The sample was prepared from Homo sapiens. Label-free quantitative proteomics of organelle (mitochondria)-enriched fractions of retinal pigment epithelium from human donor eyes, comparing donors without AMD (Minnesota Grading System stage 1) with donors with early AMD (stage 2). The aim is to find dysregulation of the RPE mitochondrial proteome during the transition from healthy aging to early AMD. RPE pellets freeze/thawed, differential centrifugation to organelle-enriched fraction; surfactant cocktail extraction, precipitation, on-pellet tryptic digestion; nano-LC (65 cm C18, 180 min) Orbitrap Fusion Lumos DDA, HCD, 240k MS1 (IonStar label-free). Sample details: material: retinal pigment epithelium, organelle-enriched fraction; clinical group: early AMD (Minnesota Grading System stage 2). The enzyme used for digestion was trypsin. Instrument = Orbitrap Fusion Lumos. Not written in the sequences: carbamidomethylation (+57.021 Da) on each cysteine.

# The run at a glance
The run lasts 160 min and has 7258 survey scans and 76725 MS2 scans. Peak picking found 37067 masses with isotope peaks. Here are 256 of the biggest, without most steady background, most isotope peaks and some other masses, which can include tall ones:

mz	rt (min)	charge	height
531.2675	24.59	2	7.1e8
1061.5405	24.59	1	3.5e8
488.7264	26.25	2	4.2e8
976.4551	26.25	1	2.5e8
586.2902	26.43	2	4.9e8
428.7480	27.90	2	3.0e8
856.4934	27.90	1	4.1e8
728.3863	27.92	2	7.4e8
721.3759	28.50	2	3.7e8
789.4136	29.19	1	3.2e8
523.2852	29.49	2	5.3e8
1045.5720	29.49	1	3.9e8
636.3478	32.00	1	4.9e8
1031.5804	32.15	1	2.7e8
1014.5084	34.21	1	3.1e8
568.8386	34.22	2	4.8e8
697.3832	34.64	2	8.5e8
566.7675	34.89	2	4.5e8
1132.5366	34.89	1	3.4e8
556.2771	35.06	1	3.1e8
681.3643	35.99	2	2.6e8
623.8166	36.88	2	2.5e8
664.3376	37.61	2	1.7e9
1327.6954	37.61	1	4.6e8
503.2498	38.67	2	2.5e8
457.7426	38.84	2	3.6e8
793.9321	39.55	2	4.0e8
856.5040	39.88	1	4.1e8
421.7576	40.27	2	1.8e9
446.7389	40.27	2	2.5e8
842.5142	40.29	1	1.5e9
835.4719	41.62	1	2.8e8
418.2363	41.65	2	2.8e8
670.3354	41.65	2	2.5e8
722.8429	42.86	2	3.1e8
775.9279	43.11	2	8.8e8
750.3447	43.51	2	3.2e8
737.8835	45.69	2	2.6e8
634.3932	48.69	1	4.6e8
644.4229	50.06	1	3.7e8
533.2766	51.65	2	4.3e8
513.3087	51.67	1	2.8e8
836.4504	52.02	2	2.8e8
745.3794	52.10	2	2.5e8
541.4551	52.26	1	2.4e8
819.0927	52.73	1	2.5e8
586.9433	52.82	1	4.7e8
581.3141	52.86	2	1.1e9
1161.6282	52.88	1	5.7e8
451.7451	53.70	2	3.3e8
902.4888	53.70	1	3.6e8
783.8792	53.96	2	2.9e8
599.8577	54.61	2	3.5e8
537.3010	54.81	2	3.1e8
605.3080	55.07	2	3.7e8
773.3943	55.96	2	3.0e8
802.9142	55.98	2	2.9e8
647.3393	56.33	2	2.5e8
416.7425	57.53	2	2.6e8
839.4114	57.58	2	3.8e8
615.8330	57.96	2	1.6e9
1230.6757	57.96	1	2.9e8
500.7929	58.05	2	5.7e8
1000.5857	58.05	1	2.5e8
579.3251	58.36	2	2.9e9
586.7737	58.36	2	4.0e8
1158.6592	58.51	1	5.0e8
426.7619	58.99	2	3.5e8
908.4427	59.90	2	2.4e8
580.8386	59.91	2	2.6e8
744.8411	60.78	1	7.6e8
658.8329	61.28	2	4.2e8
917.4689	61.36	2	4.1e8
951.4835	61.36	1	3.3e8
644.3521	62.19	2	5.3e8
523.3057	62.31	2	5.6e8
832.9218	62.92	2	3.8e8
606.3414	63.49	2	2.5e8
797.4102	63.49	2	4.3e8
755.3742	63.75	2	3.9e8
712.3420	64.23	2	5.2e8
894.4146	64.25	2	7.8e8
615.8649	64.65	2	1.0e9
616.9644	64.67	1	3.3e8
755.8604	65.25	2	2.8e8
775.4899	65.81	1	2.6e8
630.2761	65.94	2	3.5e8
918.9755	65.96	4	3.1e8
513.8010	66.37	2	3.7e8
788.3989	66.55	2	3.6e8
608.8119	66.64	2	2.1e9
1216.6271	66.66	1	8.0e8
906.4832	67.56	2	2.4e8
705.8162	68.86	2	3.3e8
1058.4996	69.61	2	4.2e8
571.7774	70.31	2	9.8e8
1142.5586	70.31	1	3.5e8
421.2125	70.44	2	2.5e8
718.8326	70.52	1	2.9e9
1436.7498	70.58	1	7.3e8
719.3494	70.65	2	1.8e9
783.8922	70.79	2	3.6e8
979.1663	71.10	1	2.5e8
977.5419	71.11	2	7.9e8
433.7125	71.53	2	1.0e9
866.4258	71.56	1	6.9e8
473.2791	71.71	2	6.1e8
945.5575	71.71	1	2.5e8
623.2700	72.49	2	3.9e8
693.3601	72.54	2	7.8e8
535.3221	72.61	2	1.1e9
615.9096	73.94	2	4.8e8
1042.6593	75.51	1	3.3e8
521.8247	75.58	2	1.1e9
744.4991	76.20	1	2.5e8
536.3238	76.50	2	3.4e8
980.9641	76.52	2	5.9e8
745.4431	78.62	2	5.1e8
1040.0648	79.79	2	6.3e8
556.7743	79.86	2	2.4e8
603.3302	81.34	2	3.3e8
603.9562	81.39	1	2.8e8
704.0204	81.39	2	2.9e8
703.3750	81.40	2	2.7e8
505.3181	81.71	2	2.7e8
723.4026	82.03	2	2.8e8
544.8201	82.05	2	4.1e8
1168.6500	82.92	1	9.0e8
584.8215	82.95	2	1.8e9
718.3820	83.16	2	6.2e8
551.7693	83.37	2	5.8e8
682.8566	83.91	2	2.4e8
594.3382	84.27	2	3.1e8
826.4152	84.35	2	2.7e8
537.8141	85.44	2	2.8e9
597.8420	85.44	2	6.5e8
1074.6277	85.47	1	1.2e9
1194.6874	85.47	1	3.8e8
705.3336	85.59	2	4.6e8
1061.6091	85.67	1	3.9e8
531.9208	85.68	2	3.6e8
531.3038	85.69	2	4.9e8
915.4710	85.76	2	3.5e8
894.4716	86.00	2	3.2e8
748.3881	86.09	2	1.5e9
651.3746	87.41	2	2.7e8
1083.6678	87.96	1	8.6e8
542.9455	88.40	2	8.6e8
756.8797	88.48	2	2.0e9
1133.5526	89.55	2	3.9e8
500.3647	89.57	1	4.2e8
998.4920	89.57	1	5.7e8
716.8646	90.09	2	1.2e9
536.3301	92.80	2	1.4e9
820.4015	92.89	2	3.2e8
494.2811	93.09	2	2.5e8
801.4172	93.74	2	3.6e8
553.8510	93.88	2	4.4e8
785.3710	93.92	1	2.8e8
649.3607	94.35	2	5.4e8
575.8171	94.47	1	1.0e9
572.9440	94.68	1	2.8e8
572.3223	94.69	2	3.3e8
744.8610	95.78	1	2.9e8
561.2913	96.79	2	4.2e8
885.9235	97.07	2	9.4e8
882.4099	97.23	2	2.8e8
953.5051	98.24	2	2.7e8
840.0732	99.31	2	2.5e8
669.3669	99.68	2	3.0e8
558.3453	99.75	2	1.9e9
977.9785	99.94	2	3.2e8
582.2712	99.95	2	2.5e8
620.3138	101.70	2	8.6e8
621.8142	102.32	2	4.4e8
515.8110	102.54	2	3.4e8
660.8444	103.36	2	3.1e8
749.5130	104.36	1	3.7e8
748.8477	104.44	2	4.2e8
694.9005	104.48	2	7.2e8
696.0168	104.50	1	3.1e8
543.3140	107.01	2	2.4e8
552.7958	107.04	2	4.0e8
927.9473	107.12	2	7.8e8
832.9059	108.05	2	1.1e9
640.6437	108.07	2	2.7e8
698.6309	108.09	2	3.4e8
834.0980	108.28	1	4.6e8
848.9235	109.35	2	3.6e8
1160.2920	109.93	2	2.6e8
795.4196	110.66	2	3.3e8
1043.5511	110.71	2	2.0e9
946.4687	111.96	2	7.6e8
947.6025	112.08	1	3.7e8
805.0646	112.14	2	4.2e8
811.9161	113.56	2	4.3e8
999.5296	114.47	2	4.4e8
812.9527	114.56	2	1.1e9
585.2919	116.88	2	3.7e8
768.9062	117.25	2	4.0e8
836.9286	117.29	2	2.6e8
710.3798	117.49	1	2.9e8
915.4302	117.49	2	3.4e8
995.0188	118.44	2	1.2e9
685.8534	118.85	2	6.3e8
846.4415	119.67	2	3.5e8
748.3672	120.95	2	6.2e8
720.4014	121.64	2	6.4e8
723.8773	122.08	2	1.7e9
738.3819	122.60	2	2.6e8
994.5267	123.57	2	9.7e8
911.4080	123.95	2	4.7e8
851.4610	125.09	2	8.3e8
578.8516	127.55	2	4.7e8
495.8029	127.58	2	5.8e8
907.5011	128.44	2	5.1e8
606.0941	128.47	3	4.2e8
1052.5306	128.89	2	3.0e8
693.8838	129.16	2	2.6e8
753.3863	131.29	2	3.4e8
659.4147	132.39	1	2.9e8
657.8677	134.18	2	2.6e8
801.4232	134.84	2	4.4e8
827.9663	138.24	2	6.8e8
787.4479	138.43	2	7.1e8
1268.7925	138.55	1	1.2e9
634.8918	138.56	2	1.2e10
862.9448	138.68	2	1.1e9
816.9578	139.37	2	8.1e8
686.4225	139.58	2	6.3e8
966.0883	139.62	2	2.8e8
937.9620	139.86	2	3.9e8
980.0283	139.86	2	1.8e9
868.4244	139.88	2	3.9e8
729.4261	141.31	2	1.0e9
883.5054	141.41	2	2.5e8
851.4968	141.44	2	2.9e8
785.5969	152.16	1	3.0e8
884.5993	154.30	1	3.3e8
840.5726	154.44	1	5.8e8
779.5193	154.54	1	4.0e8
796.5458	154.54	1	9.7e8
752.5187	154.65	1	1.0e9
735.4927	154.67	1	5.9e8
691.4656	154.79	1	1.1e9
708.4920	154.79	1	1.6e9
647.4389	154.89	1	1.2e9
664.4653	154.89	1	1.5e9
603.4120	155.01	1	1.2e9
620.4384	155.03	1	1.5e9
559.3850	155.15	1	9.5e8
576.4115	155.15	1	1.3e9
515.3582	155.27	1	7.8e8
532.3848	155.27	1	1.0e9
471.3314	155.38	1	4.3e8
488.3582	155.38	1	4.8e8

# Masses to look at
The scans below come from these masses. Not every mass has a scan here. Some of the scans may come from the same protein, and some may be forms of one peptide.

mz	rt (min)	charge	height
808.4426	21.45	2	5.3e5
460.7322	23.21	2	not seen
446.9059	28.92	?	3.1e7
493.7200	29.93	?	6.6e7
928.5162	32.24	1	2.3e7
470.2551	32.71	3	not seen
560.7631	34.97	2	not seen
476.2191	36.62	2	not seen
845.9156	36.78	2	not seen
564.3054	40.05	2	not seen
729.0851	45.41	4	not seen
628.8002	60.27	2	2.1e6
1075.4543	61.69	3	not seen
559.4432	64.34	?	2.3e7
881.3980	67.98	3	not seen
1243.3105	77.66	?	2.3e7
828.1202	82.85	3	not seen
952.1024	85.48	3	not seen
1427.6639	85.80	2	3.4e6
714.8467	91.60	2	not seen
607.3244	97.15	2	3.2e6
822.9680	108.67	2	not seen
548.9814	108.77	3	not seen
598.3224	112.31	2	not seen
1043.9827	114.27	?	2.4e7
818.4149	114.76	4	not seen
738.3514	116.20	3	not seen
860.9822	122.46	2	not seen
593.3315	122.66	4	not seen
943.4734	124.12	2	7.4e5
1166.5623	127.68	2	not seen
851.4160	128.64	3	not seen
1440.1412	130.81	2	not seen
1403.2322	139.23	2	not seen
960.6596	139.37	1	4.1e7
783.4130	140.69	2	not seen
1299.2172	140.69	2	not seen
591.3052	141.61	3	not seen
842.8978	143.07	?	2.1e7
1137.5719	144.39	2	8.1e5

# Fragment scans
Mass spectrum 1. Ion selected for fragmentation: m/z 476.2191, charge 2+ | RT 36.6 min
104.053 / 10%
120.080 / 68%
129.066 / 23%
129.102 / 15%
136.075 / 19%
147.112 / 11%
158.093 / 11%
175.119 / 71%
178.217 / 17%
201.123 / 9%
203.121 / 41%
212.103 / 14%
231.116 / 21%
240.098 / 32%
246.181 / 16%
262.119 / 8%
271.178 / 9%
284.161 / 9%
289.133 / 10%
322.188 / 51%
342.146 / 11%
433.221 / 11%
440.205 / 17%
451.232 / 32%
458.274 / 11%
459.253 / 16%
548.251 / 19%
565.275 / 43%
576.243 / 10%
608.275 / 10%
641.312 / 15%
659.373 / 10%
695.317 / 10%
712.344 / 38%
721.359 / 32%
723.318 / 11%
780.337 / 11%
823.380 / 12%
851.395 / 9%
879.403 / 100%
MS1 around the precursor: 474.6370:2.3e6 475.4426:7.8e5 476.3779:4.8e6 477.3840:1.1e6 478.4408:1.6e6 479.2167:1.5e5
Sequence: [-18.0106]-EQFNEFR (more likely than not)
Protein: Reticulocalbin-1 (RCN1, Q15293), if the peptide is right
Fragment matches: 120.080 [imm. F], 158.093 [y1-NH3], 175.119 [y1], 212.103 [a2], 240.098 [b2], 262.119 [int(FN)], 322.188 [y2], 433.221 [y3-H2O], 451.232 [y3], 548.251 [y4-NH3], 565.275 [y4], 695.317 [y5-NH3], 712.344 [y5], 823.380 [y6-NH3]

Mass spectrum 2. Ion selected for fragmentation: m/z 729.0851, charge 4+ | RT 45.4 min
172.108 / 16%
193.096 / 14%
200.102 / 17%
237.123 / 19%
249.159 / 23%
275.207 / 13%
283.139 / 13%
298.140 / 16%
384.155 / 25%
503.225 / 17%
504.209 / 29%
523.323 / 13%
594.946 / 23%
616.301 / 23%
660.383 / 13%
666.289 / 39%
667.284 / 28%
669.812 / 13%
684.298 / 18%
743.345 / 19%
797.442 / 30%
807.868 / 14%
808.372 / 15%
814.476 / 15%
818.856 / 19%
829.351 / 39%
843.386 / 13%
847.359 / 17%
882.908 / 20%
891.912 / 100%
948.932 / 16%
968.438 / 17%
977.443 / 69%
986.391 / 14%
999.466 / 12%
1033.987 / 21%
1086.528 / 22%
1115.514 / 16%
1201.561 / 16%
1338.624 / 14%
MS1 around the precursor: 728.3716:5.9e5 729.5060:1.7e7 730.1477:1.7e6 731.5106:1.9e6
Sequence: QATYGYYLGNPAEFHDSSDHHTFKK (almost certain)
Protein: Reticulocalbin-1 (RCN1, Q15293)
Fragment matches: 172.108 [a2], 200.102 [b2], 275.207 [y2], 283.139 [b3-H2O], 298.140 [int(PAE)], 384.155 [int(YGY)], 503.225 [b5-H2O], 504.209 [b5-NH3], 523.323 [y4], 594.946 [y15(3+)], 660.383 [y5], 666.289 [b6-H2O], 669.812 [y11(2+)], 684.298 [b6], 743.345 [y12(2+)], 797.442 [y6], 807.868 [y13(2+)], 808.372 [y13(2+)+i], 829.351 [b7-H2O], 843.386 [y14(2+)], 847.359 [b7], 882.908 [y15-H2O(2+)], 891.912 [y15(2+)], 948.932 [y16(2+)], 968.438 [y17-H2O(2+)], 977.443 [y17(2+)], 999.466 [b9-H2O], 1033.987 [y18(2+)], 1086.528 [y9], 1115.514 [y19(2+)], 1201.561 [y10], 1338.624 [y11]

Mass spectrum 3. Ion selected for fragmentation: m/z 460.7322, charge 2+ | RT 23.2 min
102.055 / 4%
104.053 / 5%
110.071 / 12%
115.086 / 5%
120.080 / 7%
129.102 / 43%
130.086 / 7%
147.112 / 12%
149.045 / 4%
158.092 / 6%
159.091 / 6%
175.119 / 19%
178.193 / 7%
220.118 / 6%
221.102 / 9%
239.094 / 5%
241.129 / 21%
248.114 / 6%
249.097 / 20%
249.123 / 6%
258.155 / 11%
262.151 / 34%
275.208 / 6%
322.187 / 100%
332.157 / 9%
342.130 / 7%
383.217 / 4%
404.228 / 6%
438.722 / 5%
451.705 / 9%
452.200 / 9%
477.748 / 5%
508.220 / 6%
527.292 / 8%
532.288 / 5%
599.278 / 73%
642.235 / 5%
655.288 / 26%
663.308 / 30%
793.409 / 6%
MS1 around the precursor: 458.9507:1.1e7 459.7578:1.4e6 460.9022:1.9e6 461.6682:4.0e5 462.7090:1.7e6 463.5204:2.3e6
Sequence: TRPEDFR (highly likely)
Protein: Insulin receptor (INSR, P06213)
Fragment matches: 102.055 [imm. E], 120.080 [imm. F], 158.092 [y1-NH3], 175.119 [y1], 241.129 [b2-NH3], 258.155 [b2], 322.187 [y2], 332.157 [y5(2+)], 342.130 [int(PED)], 599.278 [b5], 663.308 [y5]

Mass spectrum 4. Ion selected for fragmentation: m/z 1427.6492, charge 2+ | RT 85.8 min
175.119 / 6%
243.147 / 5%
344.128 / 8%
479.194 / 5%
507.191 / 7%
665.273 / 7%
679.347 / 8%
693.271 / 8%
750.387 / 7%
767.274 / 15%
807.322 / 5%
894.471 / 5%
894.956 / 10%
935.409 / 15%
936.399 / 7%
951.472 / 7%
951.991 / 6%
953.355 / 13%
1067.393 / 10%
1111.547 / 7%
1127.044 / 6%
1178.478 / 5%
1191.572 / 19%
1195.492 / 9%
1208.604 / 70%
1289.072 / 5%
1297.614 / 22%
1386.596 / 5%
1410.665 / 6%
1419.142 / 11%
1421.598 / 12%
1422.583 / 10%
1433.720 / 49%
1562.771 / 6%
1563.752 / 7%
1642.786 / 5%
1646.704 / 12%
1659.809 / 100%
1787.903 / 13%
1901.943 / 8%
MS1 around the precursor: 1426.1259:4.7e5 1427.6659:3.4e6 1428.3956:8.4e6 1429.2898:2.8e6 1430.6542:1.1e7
Sequence: MEPDMYWNKPEPQPPYTAASAQFR (almost certain)
Protein: Bestrophin-1 (BEST1, O76090)
Fragment matches: 175.119 [y1], 243.147 [int(NK)], 344.128 [int(PDM)], 507.191 [int(PDMY)], 679.347 [y6], 693.271 [int(PDMYW)], 750.387 [y7], 767.274 [b6], 894.471 [y16(2+)], 951.472 [y17(2+)], 953.355 [b7], 1067.393 [b8], 1111.547 [y10], 1178.478 [b9-NH3], 1191.572 [y20(2+)], 1195.492 [b9], 1208.604 [y11], 1297.614 [y22(2+)], 1419.142 [prec-NH3(2+)], 1421.598 [b11], 1433.720 [y13], 1562.771 [y14], 1642.786 [y15-NH3], 1646.704 [b13], 1659.809 [y15], 1787.903 [y16], 1901.943 [y17]

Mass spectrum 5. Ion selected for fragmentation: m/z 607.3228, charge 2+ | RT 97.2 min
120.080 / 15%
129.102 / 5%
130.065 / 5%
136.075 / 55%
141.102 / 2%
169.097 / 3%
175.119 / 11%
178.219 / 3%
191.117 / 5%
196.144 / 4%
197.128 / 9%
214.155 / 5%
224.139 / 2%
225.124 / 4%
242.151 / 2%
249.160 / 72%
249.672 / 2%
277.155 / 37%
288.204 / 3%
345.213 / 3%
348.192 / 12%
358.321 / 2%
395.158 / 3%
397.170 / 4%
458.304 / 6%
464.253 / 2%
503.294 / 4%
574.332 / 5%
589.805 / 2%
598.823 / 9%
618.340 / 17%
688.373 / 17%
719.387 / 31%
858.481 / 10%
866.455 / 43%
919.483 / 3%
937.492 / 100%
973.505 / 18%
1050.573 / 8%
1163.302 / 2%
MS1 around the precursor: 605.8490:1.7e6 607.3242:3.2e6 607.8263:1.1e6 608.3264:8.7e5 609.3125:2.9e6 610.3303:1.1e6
Sequence: YLAFTCGLIR (almost certain)
Protein: Trafficking protein particle complex subunit 6B (TRAPPC6B, Q86SZ2)
Fragment matches: 120.080 [imm. F], 136.075 [imm. Y], 175.119 [y1], 249.160 [a2], 277.155 [b2], 288.204 [y2], 348.192 [b3], 458.304 [y4], 618.340 [y5], 719.387 [y6], 866.455 [y7], 919.483 [y8-H2O], 937.492 [y8], 1050.573 [y9]

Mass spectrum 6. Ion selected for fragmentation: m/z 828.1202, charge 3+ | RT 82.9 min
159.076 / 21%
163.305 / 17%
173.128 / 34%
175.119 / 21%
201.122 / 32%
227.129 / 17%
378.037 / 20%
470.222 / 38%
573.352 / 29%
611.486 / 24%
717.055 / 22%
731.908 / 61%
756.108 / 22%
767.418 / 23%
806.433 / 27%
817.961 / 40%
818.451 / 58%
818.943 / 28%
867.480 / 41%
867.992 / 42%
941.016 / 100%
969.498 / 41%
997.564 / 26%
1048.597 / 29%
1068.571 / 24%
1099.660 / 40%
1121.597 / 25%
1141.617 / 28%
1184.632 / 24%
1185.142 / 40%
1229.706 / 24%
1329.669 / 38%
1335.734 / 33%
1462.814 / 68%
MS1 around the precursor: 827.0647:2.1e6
Sequence: no peptide assigned

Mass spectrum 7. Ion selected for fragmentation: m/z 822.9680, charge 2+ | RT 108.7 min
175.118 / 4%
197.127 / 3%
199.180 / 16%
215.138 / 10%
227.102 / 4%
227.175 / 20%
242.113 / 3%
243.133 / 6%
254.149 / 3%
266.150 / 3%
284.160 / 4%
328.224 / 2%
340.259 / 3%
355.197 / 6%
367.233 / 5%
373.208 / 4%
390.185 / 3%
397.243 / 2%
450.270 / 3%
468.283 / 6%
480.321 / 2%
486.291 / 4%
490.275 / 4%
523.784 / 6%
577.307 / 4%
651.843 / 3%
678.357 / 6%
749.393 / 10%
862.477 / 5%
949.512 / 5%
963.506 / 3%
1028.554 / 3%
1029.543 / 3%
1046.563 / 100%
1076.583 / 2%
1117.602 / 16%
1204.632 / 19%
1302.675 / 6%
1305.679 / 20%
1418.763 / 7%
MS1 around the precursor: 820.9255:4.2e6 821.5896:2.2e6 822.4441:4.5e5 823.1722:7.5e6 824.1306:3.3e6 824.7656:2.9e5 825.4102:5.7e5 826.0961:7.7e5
Sequence: LLLTSAPSLATSPAFR (almost certain)
Protein: Alpha-N-acetylglucosaminidase (NAGLU, P54802)
Fragment matches: 175.118 [y1], 197.127 [int(LT-H2O)], 199.180 [a2], 215.138 [int(LT)], 227.175 [b2], 328.224 [int(LLT)], 340.259 [b3], 373.208 [int(LTSA)], 490.275 [y4], 523.784 [y10(2+)], 577.307 [y5], 678.357 [y6], 749.393 [y7], 862.477 [y8], 949.512 [y9], 1028.554 [y10-H2O], 1029.543 [y10-NH3], 1046.563 [y10], 1117.602 [y11], 1204.632 [y12], 1305.679 [y13], 1418.763 [y14]

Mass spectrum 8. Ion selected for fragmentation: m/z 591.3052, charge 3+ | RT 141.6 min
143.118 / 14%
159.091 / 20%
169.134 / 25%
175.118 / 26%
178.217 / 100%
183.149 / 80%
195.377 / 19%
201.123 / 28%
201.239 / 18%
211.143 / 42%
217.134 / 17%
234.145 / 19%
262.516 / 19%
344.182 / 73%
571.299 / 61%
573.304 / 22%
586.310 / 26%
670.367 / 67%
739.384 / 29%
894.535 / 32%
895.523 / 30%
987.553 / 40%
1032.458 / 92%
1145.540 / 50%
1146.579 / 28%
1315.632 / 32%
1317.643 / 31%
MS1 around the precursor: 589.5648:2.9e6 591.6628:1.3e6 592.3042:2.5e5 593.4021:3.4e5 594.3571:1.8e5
Sequence: RLWDVSCDLLGLPID (highly likely)
Protein: Retinol dehydrogenase 11 (RDH11, Q8TC12)
Fragment matches: 159.091 [imm. W], 183.149 [int(LP-CO)], 211.143 [int(LP)], 344.182 [y3], 571.299 [b4], 670.367 [b5], 739.384 [b6-H2O], 1032.458 [b8], 1145.540 [b9]

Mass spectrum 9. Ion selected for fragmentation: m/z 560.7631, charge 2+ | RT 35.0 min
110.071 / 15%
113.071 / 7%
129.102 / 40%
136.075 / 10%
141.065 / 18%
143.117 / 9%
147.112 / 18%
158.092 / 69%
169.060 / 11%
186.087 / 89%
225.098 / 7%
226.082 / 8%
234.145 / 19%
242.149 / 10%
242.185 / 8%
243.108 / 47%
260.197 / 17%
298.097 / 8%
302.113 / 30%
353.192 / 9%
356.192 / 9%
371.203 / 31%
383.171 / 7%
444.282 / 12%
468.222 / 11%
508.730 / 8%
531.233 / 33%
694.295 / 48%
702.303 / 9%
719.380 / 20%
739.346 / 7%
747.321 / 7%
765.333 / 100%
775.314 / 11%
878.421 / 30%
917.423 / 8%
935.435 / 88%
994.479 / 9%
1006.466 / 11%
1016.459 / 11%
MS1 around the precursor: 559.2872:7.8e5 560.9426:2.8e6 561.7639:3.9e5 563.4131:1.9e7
Sequence: NAGLAYCHSK (almost certain)
Protein: Retinol dehydrogenase 11 (RDH11, Q8TC12)
Fragment matches: 110.071 [imm. H], 129.102 [y1-H2O], 136.075 [imm. Y], 147.112 [y1], 158.092 [a2], 169.060 [b2-NH3], 186.087 [b2], 225.098 [b3-H2O], 226.082 [b3-NH3], 234.145 [y2], 242.149 [int(AGL)], 243.108 [b3], 298.097 [int(CH)], 353.192 [y3-H2O], 356.192 [b4], 371.203 [y3], 383.171 [y6(2+)], 468.222 [y8(2+)], 531.233 [y4], 694.295 [y5], 747.321 [y6-H2O], 765.333 [y6], 878.421 [y7], 917.423 [y8-H2O], 935.435 [y8], 1006.466 [y9]

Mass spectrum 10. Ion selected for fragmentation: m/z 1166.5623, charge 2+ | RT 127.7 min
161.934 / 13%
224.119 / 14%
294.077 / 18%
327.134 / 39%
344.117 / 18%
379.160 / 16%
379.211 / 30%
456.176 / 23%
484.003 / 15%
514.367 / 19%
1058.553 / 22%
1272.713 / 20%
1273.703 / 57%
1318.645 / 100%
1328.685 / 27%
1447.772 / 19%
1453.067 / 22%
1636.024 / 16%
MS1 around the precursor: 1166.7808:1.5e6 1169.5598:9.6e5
Sequence: YYEISTEKPYLSYLMEFR (about even)
Protein: Coronin-2B (CORO2B, Q9UQ03), if the peptide is right
Fragment matches: 327.134 [b2], 456.176 [b3], 1058.553 [y8], 1318.645 [y10]

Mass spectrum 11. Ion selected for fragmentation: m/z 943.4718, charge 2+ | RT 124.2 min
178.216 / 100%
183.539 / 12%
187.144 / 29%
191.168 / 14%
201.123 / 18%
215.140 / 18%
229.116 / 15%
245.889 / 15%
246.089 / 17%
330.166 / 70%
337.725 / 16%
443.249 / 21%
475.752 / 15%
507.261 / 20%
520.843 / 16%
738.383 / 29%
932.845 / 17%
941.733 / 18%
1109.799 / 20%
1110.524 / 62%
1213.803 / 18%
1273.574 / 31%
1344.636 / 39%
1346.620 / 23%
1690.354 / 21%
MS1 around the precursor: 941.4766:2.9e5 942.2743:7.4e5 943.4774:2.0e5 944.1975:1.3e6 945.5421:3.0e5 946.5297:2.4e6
Sequence: TIDLVAYGDINGFSAMAK (highly likely)
Protein: Alpha-aminoadipic semialdehyde synthase, mitochondrial (AASS, Q9UDR5)
Fragment matches: 187.144 [a2], 201.123 [y2-NH3], 215.140 [b2], 330.166 [b3], 443.249 [b4], 507.261 [y5], 1110.524 [y11], 1273.574 [y12], 1344.636 [y13]

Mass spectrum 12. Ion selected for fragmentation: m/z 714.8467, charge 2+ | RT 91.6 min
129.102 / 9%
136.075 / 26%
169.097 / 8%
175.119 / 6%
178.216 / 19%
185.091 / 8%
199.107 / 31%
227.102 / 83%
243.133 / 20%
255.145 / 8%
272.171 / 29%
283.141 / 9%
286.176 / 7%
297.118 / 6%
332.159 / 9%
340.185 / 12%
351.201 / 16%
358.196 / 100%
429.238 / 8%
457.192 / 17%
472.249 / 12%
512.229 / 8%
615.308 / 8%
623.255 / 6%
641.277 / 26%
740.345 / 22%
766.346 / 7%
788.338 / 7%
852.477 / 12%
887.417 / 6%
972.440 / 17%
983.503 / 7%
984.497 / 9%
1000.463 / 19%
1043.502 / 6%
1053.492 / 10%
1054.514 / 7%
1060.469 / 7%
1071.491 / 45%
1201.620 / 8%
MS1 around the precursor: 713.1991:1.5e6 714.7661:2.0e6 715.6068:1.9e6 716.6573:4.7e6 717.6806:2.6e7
Sequence: VPSPTEEPYAPEL (highly likely)
Protein: Molybdate-anion transporter (MFSD5, Q6N075)
Fragment matches: 136.075 [imm. Y], 243.133 [y2-H2O], 332.159 [int(PYA)], 340.185 [y3-H2O], 358.196 [y3], 429.238 [y4], 457.192 [int(PTEE)], 641.277 [int(PSPTEE)], 740.345 [b7], 1000.463 [b9], 1043.502 [a10], 1053.492 [b10-H2O], 1071.491 [b10]

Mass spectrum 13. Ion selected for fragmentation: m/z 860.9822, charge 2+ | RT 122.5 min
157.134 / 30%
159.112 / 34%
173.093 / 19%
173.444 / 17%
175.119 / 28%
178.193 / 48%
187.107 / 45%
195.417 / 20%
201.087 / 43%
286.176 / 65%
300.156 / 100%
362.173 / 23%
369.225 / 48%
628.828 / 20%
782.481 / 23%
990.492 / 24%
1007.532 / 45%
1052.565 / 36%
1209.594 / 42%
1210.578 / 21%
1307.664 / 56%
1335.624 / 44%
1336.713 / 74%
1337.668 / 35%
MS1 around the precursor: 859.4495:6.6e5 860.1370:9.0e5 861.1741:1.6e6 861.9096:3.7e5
Sequence: SVVVNGIDLLENVPPR (highly likely)
Protein: Coronin-2B (CORO2B, Q9UQ03)
Fragment matches: 159.112 [a2], 175.119 [y1], 187.107 [b2], 286.176 [b3], 369.225 [y3], 1052.565 [y9], 1336.713 [y12]

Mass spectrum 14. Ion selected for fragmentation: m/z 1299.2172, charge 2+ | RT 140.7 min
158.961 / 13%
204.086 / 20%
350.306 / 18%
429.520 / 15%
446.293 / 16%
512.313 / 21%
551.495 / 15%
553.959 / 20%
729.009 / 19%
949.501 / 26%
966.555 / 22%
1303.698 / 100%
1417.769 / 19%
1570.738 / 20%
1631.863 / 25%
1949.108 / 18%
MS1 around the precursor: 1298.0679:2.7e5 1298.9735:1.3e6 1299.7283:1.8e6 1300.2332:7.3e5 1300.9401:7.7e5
Sequence: IIDLGLNNLNTLPASVFNNQVSLK (about even)
Protein: Toll-like receptor 3 (TLR3, O15455), if the peptide is right
Fragment matches: 446.293 [y4], 949.501 [y8], 966.555 [b9], 1303.698 [y12], 1631.863 [y15]

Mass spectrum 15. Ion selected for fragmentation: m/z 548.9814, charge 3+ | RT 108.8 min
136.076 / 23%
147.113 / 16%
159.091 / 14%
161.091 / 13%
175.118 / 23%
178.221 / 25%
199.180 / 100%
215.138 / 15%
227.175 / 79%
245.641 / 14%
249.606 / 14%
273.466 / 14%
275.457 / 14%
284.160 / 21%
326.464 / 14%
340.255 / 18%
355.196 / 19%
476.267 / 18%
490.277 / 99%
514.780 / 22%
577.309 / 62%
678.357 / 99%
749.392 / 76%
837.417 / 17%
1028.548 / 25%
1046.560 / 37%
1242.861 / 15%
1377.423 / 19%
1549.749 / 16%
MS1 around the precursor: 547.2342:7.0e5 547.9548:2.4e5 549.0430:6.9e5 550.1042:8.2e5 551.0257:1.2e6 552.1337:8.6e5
The same neutral mass as scan 7, in a different charge state and at about the same time. The peaks in common include scan 7's b2, b3, y1, y4, y5, y6, y7 and y10.
Sequence: LLLTSAPSLATSPAFR (almost certain)
Protein: Alpha-N-acetylglucosaminidase (NAGLU, P54802)
Fragment matches: 175.118 [y1], 199.180 [a2], 215.138 [int(LT)], 227.175 [b2], 245.641 [y4(2+)], 340.255 [b3], 490.277 [y4], 514.780 [y10-H2O(2+)], 577.309 [y5], 678.357 [y6], 749.392 [y7], 1028.548 [y10-H2O], 1046.560 [y10]

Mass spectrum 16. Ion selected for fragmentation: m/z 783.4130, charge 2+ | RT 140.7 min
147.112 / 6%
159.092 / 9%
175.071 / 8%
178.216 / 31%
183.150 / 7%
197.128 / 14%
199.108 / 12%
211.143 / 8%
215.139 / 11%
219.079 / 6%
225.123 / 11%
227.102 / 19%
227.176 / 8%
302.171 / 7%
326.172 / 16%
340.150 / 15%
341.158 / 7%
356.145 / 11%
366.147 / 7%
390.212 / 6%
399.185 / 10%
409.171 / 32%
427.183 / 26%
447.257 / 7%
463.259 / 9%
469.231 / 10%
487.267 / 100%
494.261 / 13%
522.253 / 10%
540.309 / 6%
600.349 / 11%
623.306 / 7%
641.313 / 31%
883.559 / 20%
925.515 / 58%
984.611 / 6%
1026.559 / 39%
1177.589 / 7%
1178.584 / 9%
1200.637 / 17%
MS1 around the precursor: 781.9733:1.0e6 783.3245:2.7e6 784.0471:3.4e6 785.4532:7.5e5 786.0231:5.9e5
Sequence: [-18.0106]-ELDSITPEVLPGWK (more likely than not)
Protein: MICOS complex subunit MIC60 (IMMT, Q16891), if the peptide is right
Fragment matches: 147.112 [y1], 159.092 [imm. W], 183.150 [int(LP-CO)], 197.128 [a2], 199.108 [int(TP)], 211.143 [int(LP)], 215.139 [int(IT)], 225.123 [b2], 227.102 [int(PE)], 302.171 [int(SIT)], 326.172 [int(PEV)], 340.150 [b3], 341.158 [int(PGW)], 390.212 [y3], 399.185 [a4], 409.171 [b4-H2O], 427.183 [b4], 463.259 [y8(2+)], 487.267 [y4], 522.253 [b5-H2O], 600.349 [y5], 623.306 [b6-H2O], 641.313 [b6], 925.515 [y8], 1026.559 [y9]

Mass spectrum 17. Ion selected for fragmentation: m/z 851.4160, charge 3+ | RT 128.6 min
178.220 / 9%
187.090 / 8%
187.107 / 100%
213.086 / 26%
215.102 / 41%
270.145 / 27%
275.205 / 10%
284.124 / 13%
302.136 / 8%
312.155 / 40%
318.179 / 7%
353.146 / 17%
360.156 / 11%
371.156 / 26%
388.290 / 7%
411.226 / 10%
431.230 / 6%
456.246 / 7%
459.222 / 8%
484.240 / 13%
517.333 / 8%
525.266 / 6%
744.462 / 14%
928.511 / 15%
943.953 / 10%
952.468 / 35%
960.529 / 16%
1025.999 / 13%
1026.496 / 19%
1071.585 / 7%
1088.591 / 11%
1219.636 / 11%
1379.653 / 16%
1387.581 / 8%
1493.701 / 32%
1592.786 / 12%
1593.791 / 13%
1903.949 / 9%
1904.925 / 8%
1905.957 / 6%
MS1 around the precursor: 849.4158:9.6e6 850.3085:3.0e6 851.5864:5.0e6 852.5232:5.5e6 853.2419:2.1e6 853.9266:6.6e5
Sequence: DVSSLFPDVVNCMQTDNLELKK (almost certain)
Protein: AP-2 complex subunit beta (AP2B1, P63010)
Fragment matches: 187.107 [a2], 213.086 [int(PD)], 215.102 [b2], 275.205 [y2], 284.124 [b3-H2O], 302.136 [b3], 312.155 [int(PDV)], 360.156 [int(FPD)], 371.156 [b4-H2O], 388.290 [y3], 411.226 [int(PDVV)], 459.222 [int(FPDV)], 484.240 [b5-H2O], 517.333 [y4], 525.266 [int(PDVVN)], 744.462 [y6], 943.953 [y16-NH3(2+)], 952.468 [y16(2+)], 960.529 [y8], 1025.999 [y17(2+)], 1026.496 [y17(2+)+i], 1071.585 [y9-NH3], 1088.591 [y9], 1219.636 [y10], 1379.653 [y11], 1493.701 [y12], 1592.786 [y13], 1593.791 [y13+i], 1903.949 [y16]

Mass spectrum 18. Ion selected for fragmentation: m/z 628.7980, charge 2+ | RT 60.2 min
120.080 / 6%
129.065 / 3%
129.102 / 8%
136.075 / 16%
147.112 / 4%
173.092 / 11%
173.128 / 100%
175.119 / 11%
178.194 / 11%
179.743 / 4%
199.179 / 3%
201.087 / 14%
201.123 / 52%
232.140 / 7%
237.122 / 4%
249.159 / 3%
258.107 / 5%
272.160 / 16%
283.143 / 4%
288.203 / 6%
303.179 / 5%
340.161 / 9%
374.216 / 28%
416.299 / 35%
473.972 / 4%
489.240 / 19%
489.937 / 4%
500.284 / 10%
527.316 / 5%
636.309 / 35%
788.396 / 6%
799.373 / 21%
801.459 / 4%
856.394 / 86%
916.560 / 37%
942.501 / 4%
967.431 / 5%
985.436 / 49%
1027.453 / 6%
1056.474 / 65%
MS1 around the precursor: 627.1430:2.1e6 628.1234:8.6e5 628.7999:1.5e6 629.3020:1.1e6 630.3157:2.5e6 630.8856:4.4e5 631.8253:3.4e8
Sequence: SLAEGYFDAAGR (almost certain)
Protein: Glutathione S-transferase LANCL1 (LANCL1, O43813)
Fragment matches: 120.080 [imm. F], 129.065 [int(AG)], 136.075 [imm. Y], 173.092 [int(AE-CO)], 173.128 [a2], 175.119 [y1], 201.087 [int(AE)], 201.123 [b2], 232.140 [y2], 258.107 [int(AEG)], 272.160 [b3], 303.179 [y3], 374.216 [y4], 489.240 [y5], 636.309 [y6], 799.373 [y7], 856.394 [y8], 967.431 [y9-H2O], 985.436 [y9], 1056.474 [y10]

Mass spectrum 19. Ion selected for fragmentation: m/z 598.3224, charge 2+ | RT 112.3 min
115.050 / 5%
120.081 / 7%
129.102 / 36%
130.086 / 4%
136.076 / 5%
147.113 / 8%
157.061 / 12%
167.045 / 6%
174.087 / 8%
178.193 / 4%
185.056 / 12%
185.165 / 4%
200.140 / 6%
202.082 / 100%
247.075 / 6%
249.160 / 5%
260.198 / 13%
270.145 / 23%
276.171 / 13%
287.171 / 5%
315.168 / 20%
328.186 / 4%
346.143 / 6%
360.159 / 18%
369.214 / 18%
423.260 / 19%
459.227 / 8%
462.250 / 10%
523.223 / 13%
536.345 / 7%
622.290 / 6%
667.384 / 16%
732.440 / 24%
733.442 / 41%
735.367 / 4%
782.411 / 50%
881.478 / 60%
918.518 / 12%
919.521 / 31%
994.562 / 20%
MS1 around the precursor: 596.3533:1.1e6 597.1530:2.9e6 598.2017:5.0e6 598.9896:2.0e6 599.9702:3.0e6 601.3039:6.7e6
Sequence: SNIVDMLYLK (almost certain)
Protein: Metal transporter CNNM3 (CNNM3, Q8NE01)
Fragment matches: 129.102 [y1-H2O], 130.086 [y1-NH3], 136.076 [imm. Y], 147.113 [y1], 174.087 [a2], 185.056 [b2-NH3], 202.082 [b2], 247.075 [int(DM)], 260.198 [y2], 287.171 [a3], 315.168 [b3], 328.186 [int(IVD)], 346.143 [int(VDM)], 360.159 [int(DML)], 423.260 [y3], 459.227 [int(IVDM)], 523.223 [int(DMLY)], 536.345 [y4], 667.384 [y5], 782.411 [y6], 881.478 [y7], 994.562 [y8]

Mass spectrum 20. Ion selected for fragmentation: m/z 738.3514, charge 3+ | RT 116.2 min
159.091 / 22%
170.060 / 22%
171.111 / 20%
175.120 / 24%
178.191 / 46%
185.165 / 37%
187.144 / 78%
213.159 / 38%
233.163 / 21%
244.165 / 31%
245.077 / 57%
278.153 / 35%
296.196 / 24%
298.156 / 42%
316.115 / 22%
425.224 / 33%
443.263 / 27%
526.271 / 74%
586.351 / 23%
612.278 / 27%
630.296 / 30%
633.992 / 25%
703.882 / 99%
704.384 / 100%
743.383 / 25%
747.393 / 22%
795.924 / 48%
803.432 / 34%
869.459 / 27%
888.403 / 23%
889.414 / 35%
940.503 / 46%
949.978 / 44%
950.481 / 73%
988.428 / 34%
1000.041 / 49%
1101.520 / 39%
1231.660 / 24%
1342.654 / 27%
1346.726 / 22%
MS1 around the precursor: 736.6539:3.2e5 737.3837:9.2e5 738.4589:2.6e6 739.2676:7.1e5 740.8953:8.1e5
Sequence: DEACFPSPGAGALHWELLSR (highly likely)
Protein: Adenylate cyclase type 9 (ADCY9, O60503)
Fragment matches: 159.091 [imm. W], 175.120 [y1], 245.077 [b2], 316.115 [b3], 703.882 [y13(2+)], 704.384 [y13(2+)+i], 747.393 [y14(2+)], 795.924 [y15(2+)], 803.432 [y6], 869.459 [y16(2+)], 940.503 [y7]

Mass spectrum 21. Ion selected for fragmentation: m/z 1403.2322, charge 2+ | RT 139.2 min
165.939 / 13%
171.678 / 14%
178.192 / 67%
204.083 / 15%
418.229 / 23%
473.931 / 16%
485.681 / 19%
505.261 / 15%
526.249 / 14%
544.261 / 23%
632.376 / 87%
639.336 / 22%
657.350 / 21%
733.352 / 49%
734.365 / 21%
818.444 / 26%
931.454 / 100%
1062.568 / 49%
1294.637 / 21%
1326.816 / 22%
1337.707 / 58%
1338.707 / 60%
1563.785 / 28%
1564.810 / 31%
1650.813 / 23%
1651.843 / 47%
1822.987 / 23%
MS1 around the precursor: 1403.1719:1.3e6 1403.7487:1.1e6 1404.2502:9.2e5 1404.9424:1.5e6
Sequence: ETEALLQSIGISPEPPLVPTPMSPSSK (highly likely)
Protein: a variant or close relative of Cytoplasmic dynein 1 intermediate chain 1 (DYNC1I1, O14576)
Fragment matches: 418.229 [y4], 505.261 [y5], 526.249 [b5-H2O], 544.261 [b5], 639.336 [b6-H2O], 657.350 [b6], 733.352 [y7], 931.454 [y9], 1337.707 [y13], 1338.707 [y26(2+)], 1563.785 [y15]

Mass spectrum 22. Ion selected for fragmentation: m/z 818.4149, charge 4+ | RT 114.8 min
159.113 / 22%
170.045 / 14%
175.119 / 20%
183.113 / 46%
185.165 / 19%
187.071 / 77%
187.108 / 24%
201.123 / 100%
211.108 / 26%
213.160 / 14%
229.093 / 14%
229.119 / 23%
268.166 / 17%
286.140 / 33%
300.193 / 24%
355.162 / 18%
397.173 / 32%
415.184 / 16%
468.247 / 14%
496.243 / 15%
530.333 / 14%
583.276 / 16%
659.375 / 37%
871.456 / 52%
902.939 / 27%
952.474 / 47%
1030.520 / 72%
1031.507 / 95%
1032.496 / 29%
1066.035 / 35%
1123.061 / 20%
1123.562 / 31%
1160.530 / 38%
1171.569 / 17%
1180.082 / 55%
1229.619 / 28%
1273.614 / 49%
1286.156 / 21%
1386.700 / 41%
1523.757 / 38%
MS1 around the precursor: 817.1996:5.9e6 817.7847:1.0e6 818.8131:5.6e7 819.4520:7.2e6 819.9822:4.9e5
Sequence: EVGEVSVLVNNAGVVSGHHLLECPDELIER (almost certain)
Protein: Retinol dehydrogenase 10 (RDH10, Q8IZV5)
Fragment matches: 159.113 [int(VS-CO)], 175.119 [y1], 185.165 [int(VL-CO)], 187.071 [int(GE)], 187.108 [int(VS)], 201.123 [a2], 211.108 [b2-H2O], 213.160 [int(VL)], 229.093 [int(NN)], 229.119 [b2], 286.140 [b3], 300.193 [int(SVL)], 397.173 [b4-H2O], 415.184 [b4], 496.243 [b5-H2O], 530.333 [y4], 583.276 [b6-H2O], 659.375 [y5], 871.456 [y7], 902.939 [y15(2+)], 952.474 [y16(2+)], 1030.520 [y18(2+)], 1066.035 [y19(2+)], 1123.061 [y20(2+)], 1123.562 [b11-NH3], 1160.530 [y9], 1171.569 [y21-NH3(2+)], 1180.082 [y21(2+)], 1229.619 [y22(2+)], 1273.614 [y10], 1286.156 [y23(2+)], 1386.700 [y11], 1523.757 [y12]

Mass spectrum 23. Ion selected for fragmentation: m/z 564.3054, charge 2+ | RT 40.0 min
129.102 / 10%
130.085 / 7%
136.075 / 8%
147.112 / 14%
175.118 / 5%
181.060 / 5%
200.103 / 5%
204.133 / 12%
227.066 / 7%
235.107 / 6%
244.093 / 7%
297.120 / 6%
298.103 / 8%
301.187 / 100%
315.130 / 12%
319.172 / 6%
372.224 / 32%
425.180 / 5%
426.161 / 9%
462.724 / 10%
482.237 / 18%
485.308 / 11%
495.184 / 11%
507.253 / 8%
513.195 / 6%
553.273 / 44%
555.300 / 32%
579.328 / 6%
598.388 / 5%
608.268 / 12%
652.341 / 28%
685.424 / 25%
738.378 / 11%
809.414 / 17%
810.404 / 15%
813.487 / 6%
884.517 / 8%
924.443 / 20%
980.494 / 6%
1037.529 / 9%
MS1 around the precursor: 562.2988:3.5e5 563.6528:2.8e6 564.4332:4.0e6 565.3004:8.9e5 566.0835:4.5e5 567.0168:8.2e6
Sequence: QDAQSLLAPGK (almost certain)
Protein: Alpha-aminoadipic semialdehyde synthase, mitochondrial (AASS, Q9UDR5)
Fragment matches: 129.102 [y1-H2O], 130.085 [y1-NH3], 147.112 [y1], 200.103 [int(AQ)], 204.133 [y2], 227.066 [b2-NH3], 244.093 [b2], 297.120 [b3-H2O], 298.103 [b3-NH3], 301.187 [y3], 315.130 [b3], 372.224 [y4], 425.180 [b4-H2O], 426.161 [b4-NH3], 485.308 [y5], 513.195 [b5-NH3], 555.300 [prec-H2O(2+)], 598.388 [y6], 685.424 [y7], 738.378 [b7-H2O], 809.414 [b8-H2O], 810.404 [b8-NH3], 813.487 [y8], 884.517 [y9]
Another precursor seems to contribute: KHEAIETDIVAYSGR, 3+, precursor 563.63. Ions: 175.118 [y1], 319.172 [y3], 482.237 [y4], 553.273 [y5], 579.328 [b5], 652.341 [y6], 924.443 [b8], 1037.529 [b9]

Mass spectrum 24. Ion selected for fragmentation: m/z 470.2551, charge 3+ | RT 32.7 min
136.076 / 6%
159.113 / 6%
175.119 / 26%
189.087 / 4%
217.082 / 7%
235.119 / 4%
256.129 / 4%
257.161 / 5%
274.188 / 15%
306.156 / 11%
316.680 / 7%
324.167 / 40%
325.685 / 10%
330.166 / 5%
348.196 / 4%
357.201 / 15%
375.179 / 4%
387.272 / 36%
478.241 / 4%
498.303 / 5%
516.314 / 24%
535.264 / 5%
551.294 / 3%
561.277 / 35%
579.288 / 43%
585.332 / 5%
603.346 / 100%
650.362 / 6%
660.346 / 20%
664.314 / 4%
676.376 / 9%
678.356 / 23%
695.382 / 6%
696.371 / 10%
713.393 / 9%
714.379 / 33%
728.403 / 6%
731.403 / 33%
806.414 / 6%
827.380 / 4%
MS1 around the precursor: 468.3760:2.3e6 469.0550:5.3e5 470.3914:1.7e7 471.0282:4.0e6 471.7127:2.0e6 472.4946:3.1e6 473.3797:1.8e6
Sequence: SVHPGTVQSELVR (almost certain)
Protein: Retinol dehydrogenase 11 (RDH11, Q8TC12)
Fragment matches: 159.113 [a2], 175.119 [y1], 189.087 [int(SE-CO)], 217.082 [int(SE)], 235.119 [int(HP)], 256.129 [int(PGT)], 257.161 [y2-NH3], 274.188 [y2], 306.156 [b3-H2O], 324.167 [b3], 330.166 [int(SEL)], 357.201 [y6-H2O(2+)], 387.272 [y3], 478.241 [b5], 498.303 [y4-H2O], 516.314 [y4], 551.294 [a6], 561.277 [b6-H2O], 579.288 [b6], 585.332 [y5-H2O], 603.346 [y5], 650.362 [a7], 660.346 [b7-H2O], 678.356 [b7], 713.393 [y6-H2O], 714.379 [y6-NH3], 731.403 [y6], 806.414 [b8]

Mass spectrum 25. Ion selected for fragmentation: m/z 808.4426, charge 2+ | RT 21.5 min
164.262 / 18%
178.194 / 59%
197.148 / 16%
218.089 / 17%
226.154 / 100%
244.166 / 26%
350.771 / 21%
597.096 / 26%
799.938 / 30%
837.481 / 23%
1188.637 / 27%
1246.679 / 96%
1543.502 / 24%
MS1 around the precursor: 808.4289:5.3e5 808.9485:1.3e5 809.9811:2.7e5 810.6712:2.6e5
Sequence: GSPKPSPQPSPKPSPK (highly likely)
Protein: Leiomodin-1 (LMOD1, P29536)
Fragment matches: 226.154 [y2-H2O], 244.166 [y2], 799.938 [prec-NH3(2+)], 837.481 [y8], 1188.637 [b12], 1246.679 [y12]

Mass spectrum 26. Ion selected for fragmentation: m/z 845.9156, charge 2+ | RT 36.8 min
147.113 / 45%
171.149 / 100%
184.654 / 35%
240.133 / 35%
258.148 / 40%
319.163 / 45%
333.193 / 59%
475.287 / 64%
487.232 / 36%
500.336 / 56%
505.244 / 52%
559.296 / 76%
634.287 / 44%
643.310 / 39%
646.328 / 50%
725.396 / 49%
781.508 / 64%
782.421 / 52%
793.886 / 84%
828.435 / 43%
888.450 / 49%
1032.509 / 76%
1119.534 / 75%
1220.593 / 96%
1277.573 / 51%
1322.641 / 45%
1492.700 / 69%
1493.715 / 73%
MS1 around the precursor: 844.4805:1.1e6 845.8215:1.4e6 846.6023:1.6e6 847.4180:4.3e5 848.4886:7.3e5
Sequence: VVGNTTSGSYSYSIQK (almost certain)
Protein: Dimethylglycine dehydrogenase, mitochondrial (DMGDH, Q9UI17)
Fragment matches: 147.113 [y1], 171.149 [a2], 258.148 [y2-NH3], 475.287 [y4], 725.396 [y6], 888.450 [y7], 1032.509 [y9], 1119.534 [y10], 1220.593 [y11], 1492.700 [y14], 1493.715 [y14+i]

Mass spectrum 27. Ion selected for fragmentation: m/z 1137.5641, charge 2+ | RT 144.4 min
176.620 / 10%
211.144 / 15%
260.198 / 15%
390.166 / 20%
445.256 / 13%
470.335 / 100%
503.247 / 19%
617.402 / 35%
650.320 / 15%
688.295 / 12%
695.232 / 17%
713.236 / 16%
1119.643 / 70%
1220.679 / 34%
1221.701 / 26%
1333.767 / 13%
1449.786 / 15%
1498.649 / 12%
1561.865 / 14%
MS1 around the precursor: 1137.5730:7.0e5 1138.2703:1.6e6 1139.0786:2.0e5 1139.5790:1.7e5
Sequence: FGYDDDLDLTPEYLFPLLK (highly likely)
Protein: Mitochondrial Rho GTPase 1 (RHOT1, Q8IXI2)
Fragment matches: 211.144 [int(PL)], 260.198 [y2], 390.166 [int(PEY)], 470.335 [y4], 503.247 [int(PEYL)], 617.402 [y5], 650.320 [int(PEYLF)], 695.232 [b6-H2O], 713.236 [b6], 1119.643 [y9], 1220.679 [y10], 1333.767 [y11], 1561.865 [y13]

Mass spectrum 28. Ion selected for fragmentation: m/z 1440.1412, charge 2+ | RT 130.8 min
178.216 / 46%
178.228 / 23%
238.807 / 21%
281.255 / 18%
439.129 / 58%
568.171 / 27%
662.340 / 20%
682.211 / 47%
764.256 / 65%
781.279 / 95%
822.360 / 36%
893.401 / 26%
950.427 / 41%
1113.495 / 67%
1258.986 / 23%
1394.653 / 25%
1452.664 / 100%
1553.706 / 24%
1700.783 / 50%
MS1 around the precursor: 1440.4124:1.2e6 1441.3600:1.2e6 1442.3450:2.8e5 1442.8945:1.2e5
Sequence: CDYENVPTTVFTPLEYGACGLSEEK (almost certain)
Protein: Thioredoxin reductase 1, cytoplasmic (TXNRD1, Q16881)
Fragment matches: 439.129 [b3], 568.171 [b4], 662.340 [y6], 682.211 [b5], 764.256 [b6-NH3], 781.279 [b6], 822.360 [y7], 893.401 [y8], 950.427 [y9], 1113.495 [y10], 1452.664 [y13], 1553.706 [y14], 1700.783 [y15]

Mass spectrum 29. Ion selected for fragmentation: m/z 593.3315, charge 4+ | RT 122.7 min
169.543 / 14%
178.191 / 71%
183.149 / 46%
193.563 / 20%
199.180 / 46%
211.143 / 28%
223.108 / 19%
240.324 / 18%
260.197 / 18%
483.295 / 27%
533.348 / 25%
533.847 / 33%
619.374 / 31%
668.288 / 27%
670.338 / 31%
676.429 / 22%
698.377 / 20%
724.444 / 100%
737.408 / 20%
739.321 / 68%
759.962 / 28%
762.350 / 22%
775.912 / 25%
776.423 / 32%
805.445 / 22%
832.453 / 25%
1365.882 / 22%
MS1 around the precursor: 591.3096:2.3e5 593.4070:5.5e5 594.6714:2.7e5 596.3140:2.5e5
Sequence: HCAADLALAPLGDAQLVLLRPR (highly likely)
Protein: Peptidyl-tRNA hydrolase (PTRH1, Q86Y79)
Fragment matches: 483.295 [y13(3+)], 533.348 [y9(2+)], 533.847 [y9(2+)+i], 619.374 [y11(2+)], 668.288 [b6], 724.444 [y13(2+)], 739.321 [b7], 759.962 [y14(2+)]

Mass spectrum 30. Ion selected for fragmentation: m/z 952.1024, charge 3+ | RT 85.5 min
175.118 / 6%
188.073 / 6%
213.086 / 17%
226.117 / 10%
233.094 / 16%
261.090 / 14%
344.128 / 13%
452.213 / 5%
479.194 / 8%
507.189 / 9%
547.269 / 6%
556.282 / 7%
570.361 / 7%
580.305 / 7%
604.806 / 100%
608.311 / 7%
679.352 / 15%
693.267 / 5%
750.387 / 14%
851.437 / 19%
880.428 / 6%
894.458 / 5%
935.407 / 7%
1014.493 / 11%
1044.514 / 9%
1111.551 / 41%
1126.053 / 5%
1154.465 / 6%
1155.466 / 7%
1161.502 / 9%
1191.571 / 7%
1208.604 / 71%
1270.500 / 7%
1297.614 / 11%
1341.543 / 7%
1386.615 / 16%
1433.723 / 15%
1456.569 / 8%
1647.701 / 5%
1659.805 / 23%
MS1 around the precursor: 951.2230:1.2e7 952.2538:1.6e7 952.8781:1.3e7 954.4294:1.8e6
Same neutral mass as scan 4, in a different charge state and at about the same time. Recurring here: that scan's y7, y10, y11, y13, y15, y16(2+), y20(2+) and y22(2+).
Sequence: MEPDMYWNKPEPQPPYTAASAQFR (almost certain)
Protein: Bestrophin-1 (BEST1, O76090)
Fragment matches: 175.118 [y1], 213.086 [int(PD)], 226.117 [int(PQ)], 233.094 [a2], 261.090 [b2], 344.128 [int(PDM)], 452.213 [int(PEPQ)], 507.189 [int(PDMY)], 547.269 [y10-H2O(2+)], 556.282 [y10(2+)], 604.806 [y11(2+)], 608.311 [y5], 679.352 [y6], 693.267 [int(PDMYW)], 750.387 [y7], 851.437 [y8], 894.458 [y16(2+)], 1014.493 [y9], 1044.514 [y18(2+)], 1111.551 [y10], 1126.053 [y19(2+)], 1191.571 [y20(2+)], 1208.604 [y11], 1297.614 [y22(2+)], 1433.723 [y13], 1659.805 [y15]

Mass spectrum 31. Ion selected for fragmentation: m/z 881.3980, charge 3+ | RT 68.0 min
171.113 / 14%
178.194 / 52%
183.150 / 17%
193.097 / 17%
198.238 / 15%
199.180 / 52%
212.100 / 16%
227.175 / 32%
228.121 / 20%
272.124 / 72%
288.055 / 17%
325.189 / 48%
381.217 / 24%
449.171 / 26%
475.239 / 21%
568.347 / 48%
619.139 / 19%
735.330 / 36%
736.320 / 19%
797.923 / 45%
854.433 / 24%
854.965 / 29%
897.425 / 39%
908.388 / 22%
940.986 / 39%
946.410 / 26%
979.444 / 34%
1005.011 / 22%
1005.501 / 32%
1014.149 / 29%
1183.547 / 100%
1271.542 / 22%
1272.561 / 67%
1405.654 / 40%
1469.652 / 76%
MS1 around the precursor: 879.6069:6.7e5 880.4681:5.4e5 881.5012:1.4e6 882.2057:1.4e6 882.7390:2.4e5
Sequence: AAEIGYEDPINPTYEATNAM[+15.9949]YHR (highly likely)
Protein: Proline dehydrogenase 1, mitochondrial (PRODH, O43272)
Fragment matches: 272.124 [b3], 325.189 [int(PIN)], 475.239 [y3], 735.330 [y12(2+)], 897.425 [y15(2+)], 908.388 [y7], 946.410 [b9], 979.444 [y8], 1271.542 [y10], 1405.654 [y12-CH4SO], 1469.652 [y12]

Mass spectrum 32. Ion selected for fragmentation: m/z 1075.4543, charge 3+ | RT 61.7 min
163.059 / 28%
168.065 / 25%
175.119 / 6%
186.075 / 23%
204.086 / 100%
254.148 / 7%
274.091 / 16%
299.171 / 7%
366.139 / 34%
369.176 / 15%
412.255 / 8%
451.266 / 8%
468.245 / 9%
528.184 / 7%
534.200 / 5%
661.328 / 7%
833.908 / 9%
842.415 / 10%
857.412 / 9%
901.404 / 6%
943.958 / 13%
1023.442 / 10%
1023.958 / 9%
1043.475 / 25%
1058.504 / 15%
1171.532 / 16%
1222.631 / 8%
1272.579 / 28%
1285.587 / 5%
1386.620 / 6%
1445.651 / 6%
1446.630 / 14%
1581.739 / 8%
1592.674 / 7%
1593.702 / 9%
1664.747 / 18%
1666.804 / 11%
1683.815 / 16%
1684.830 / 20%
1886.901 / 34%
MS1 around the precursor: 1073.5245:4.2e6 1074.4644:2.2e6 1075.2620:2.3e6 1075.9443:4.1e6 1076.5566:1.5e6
Sequence: LAN[+1540.5285]LTQGEDQYYLR (highly likely)
Protein: Clusterin (CLU, P10909)
Fragment matches: 168.065 [ox HexNAc-2H2O], 175.119 [y1], 186.075 [ox HexNAc-H2O], 204.086 [ox HexNAc], 299.171 [b3], 366.139 [ox HexHexNAc], 412.255 [b4], 451.266 [y3], 528.184 [ox Hex2HexNAc], 842.415 [Y0(2+)], 857.412 [y6], 943.958 [Y1(2+)], 1043.475 [y8], 1171.532 [y9], 1272.579 [y10], 1683.815 [Y0], 1684.830 [Y0+i], 1886.901 [Y1]

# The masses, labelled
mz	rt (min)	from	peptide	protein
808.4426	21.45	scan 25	GSPKPSPQPSPKPSPK	LMOD1
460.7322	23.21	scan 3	TRPEDFR	INSR
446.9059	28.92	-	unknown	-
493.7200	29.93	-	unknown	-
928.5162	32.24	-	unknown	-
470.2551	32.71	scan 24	SVHPGTVQSELVR	RDH11
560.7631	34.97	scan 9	NAGLAYCHSK	RDH11
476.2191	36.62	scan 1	[-18.0106]-EQFNEFR (uncertain)	RCN1, if the peptide is right
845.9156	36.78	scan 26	VVGNTTSGSYSYSIQK	DMGDH
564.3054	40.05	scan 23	QDAQSLLAPGK	AASS
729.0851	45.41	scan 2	QATYGYYLGNPAEFHDSSDHHTFKK	RCN1
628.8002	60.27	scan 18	SLAEGYFDAAGR	LANCL1
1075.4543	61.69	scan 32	LAN[+1540.5285]LTQGEDQYYLR	CLU
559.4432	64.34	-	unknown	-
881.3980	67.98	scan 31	AAEIGYEDPINPTYEATNAM[+15.9949]YHR	PRODH
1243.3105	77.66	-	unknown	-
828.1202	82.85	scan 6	unknown	-
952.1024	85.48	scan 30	MEPDMYWNKPEPQPPYTAASAQFR	BEST1
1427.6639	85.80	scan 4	MEPDMYWNKPEPQPPYTAASAQFR	BEST1
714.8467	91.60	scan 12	VPSPTEEPYAPEL	MFSD5
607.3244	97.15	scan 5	YLAFTCGLIR	TRAPPC6B
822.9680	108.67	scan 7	LLLTSAPSLATSPAFR	NAGLU
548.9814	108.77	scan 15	LLLTSAPSLATSPAFR	NAGLU
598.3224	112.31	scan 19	SNIVDMLYLK	CNNM3
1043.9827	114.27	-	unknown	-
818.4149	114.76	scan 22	EVGEVSVLVNNAGVVSGHHLLECPDELIER	RDH10
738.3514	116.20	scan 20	DEACFPSPGAGALHWELLSR	ADCY9
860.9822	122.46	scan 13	SVVVNGIDLLENVPPR	CORO2B
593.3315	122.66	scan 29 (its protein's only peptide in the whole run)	HCAADLALAPLGDAQLVLLRPR	PTRH1 (rests on one peptide)
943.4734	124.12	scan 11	TIDLVAYGDINGFSAMAK	AASS
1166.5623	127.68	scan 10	YYEISTEKPYLSYLMEFR (uncertain)	CORO2B, if the peptide is right
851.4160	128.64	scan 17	DVSSLFPDVVNCMQTDNLELKK	AP2B1
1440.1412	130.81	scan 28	CDYENVPTTVFTPLEYGACGLSEEK	TXNRD1
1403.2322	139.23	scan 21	ETEALLQSIGISPEPPLVPTPMSPSSK	a variant or close relative of DYNC1I1
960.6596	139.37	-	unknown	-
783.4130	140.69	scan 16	[-18.0106]-ELDSITPEVLPGWK (uncertain)	IMMT, if the peptide is right
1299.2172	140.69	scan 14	IIDLGLNNLNTLPASVFNNQVSLK (uncertain)	TLR3, if the peptide is right
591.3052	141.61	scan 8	RLWDVSCDLLGLPID	RDH11
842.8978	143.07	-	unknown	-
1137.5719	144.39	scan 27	FGYDDDLDLTPEYLFPLLK	RHOT1

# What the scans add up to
- Scans 8, 9 and 24: 3 peptides of Retinol dehydrogenase 11 (RDH11, Q8TC12). These scans cover residues 197-206, 229-241 and 304-318 of its 318 residues.
- Scans 11 and 23: 2 peptides of Alpha-aminoadipic semialdehyde synthase, mitochondrial (AASS, Q9UDR5). These scans cover residues 323-333 and 855-872 of its 926 residues.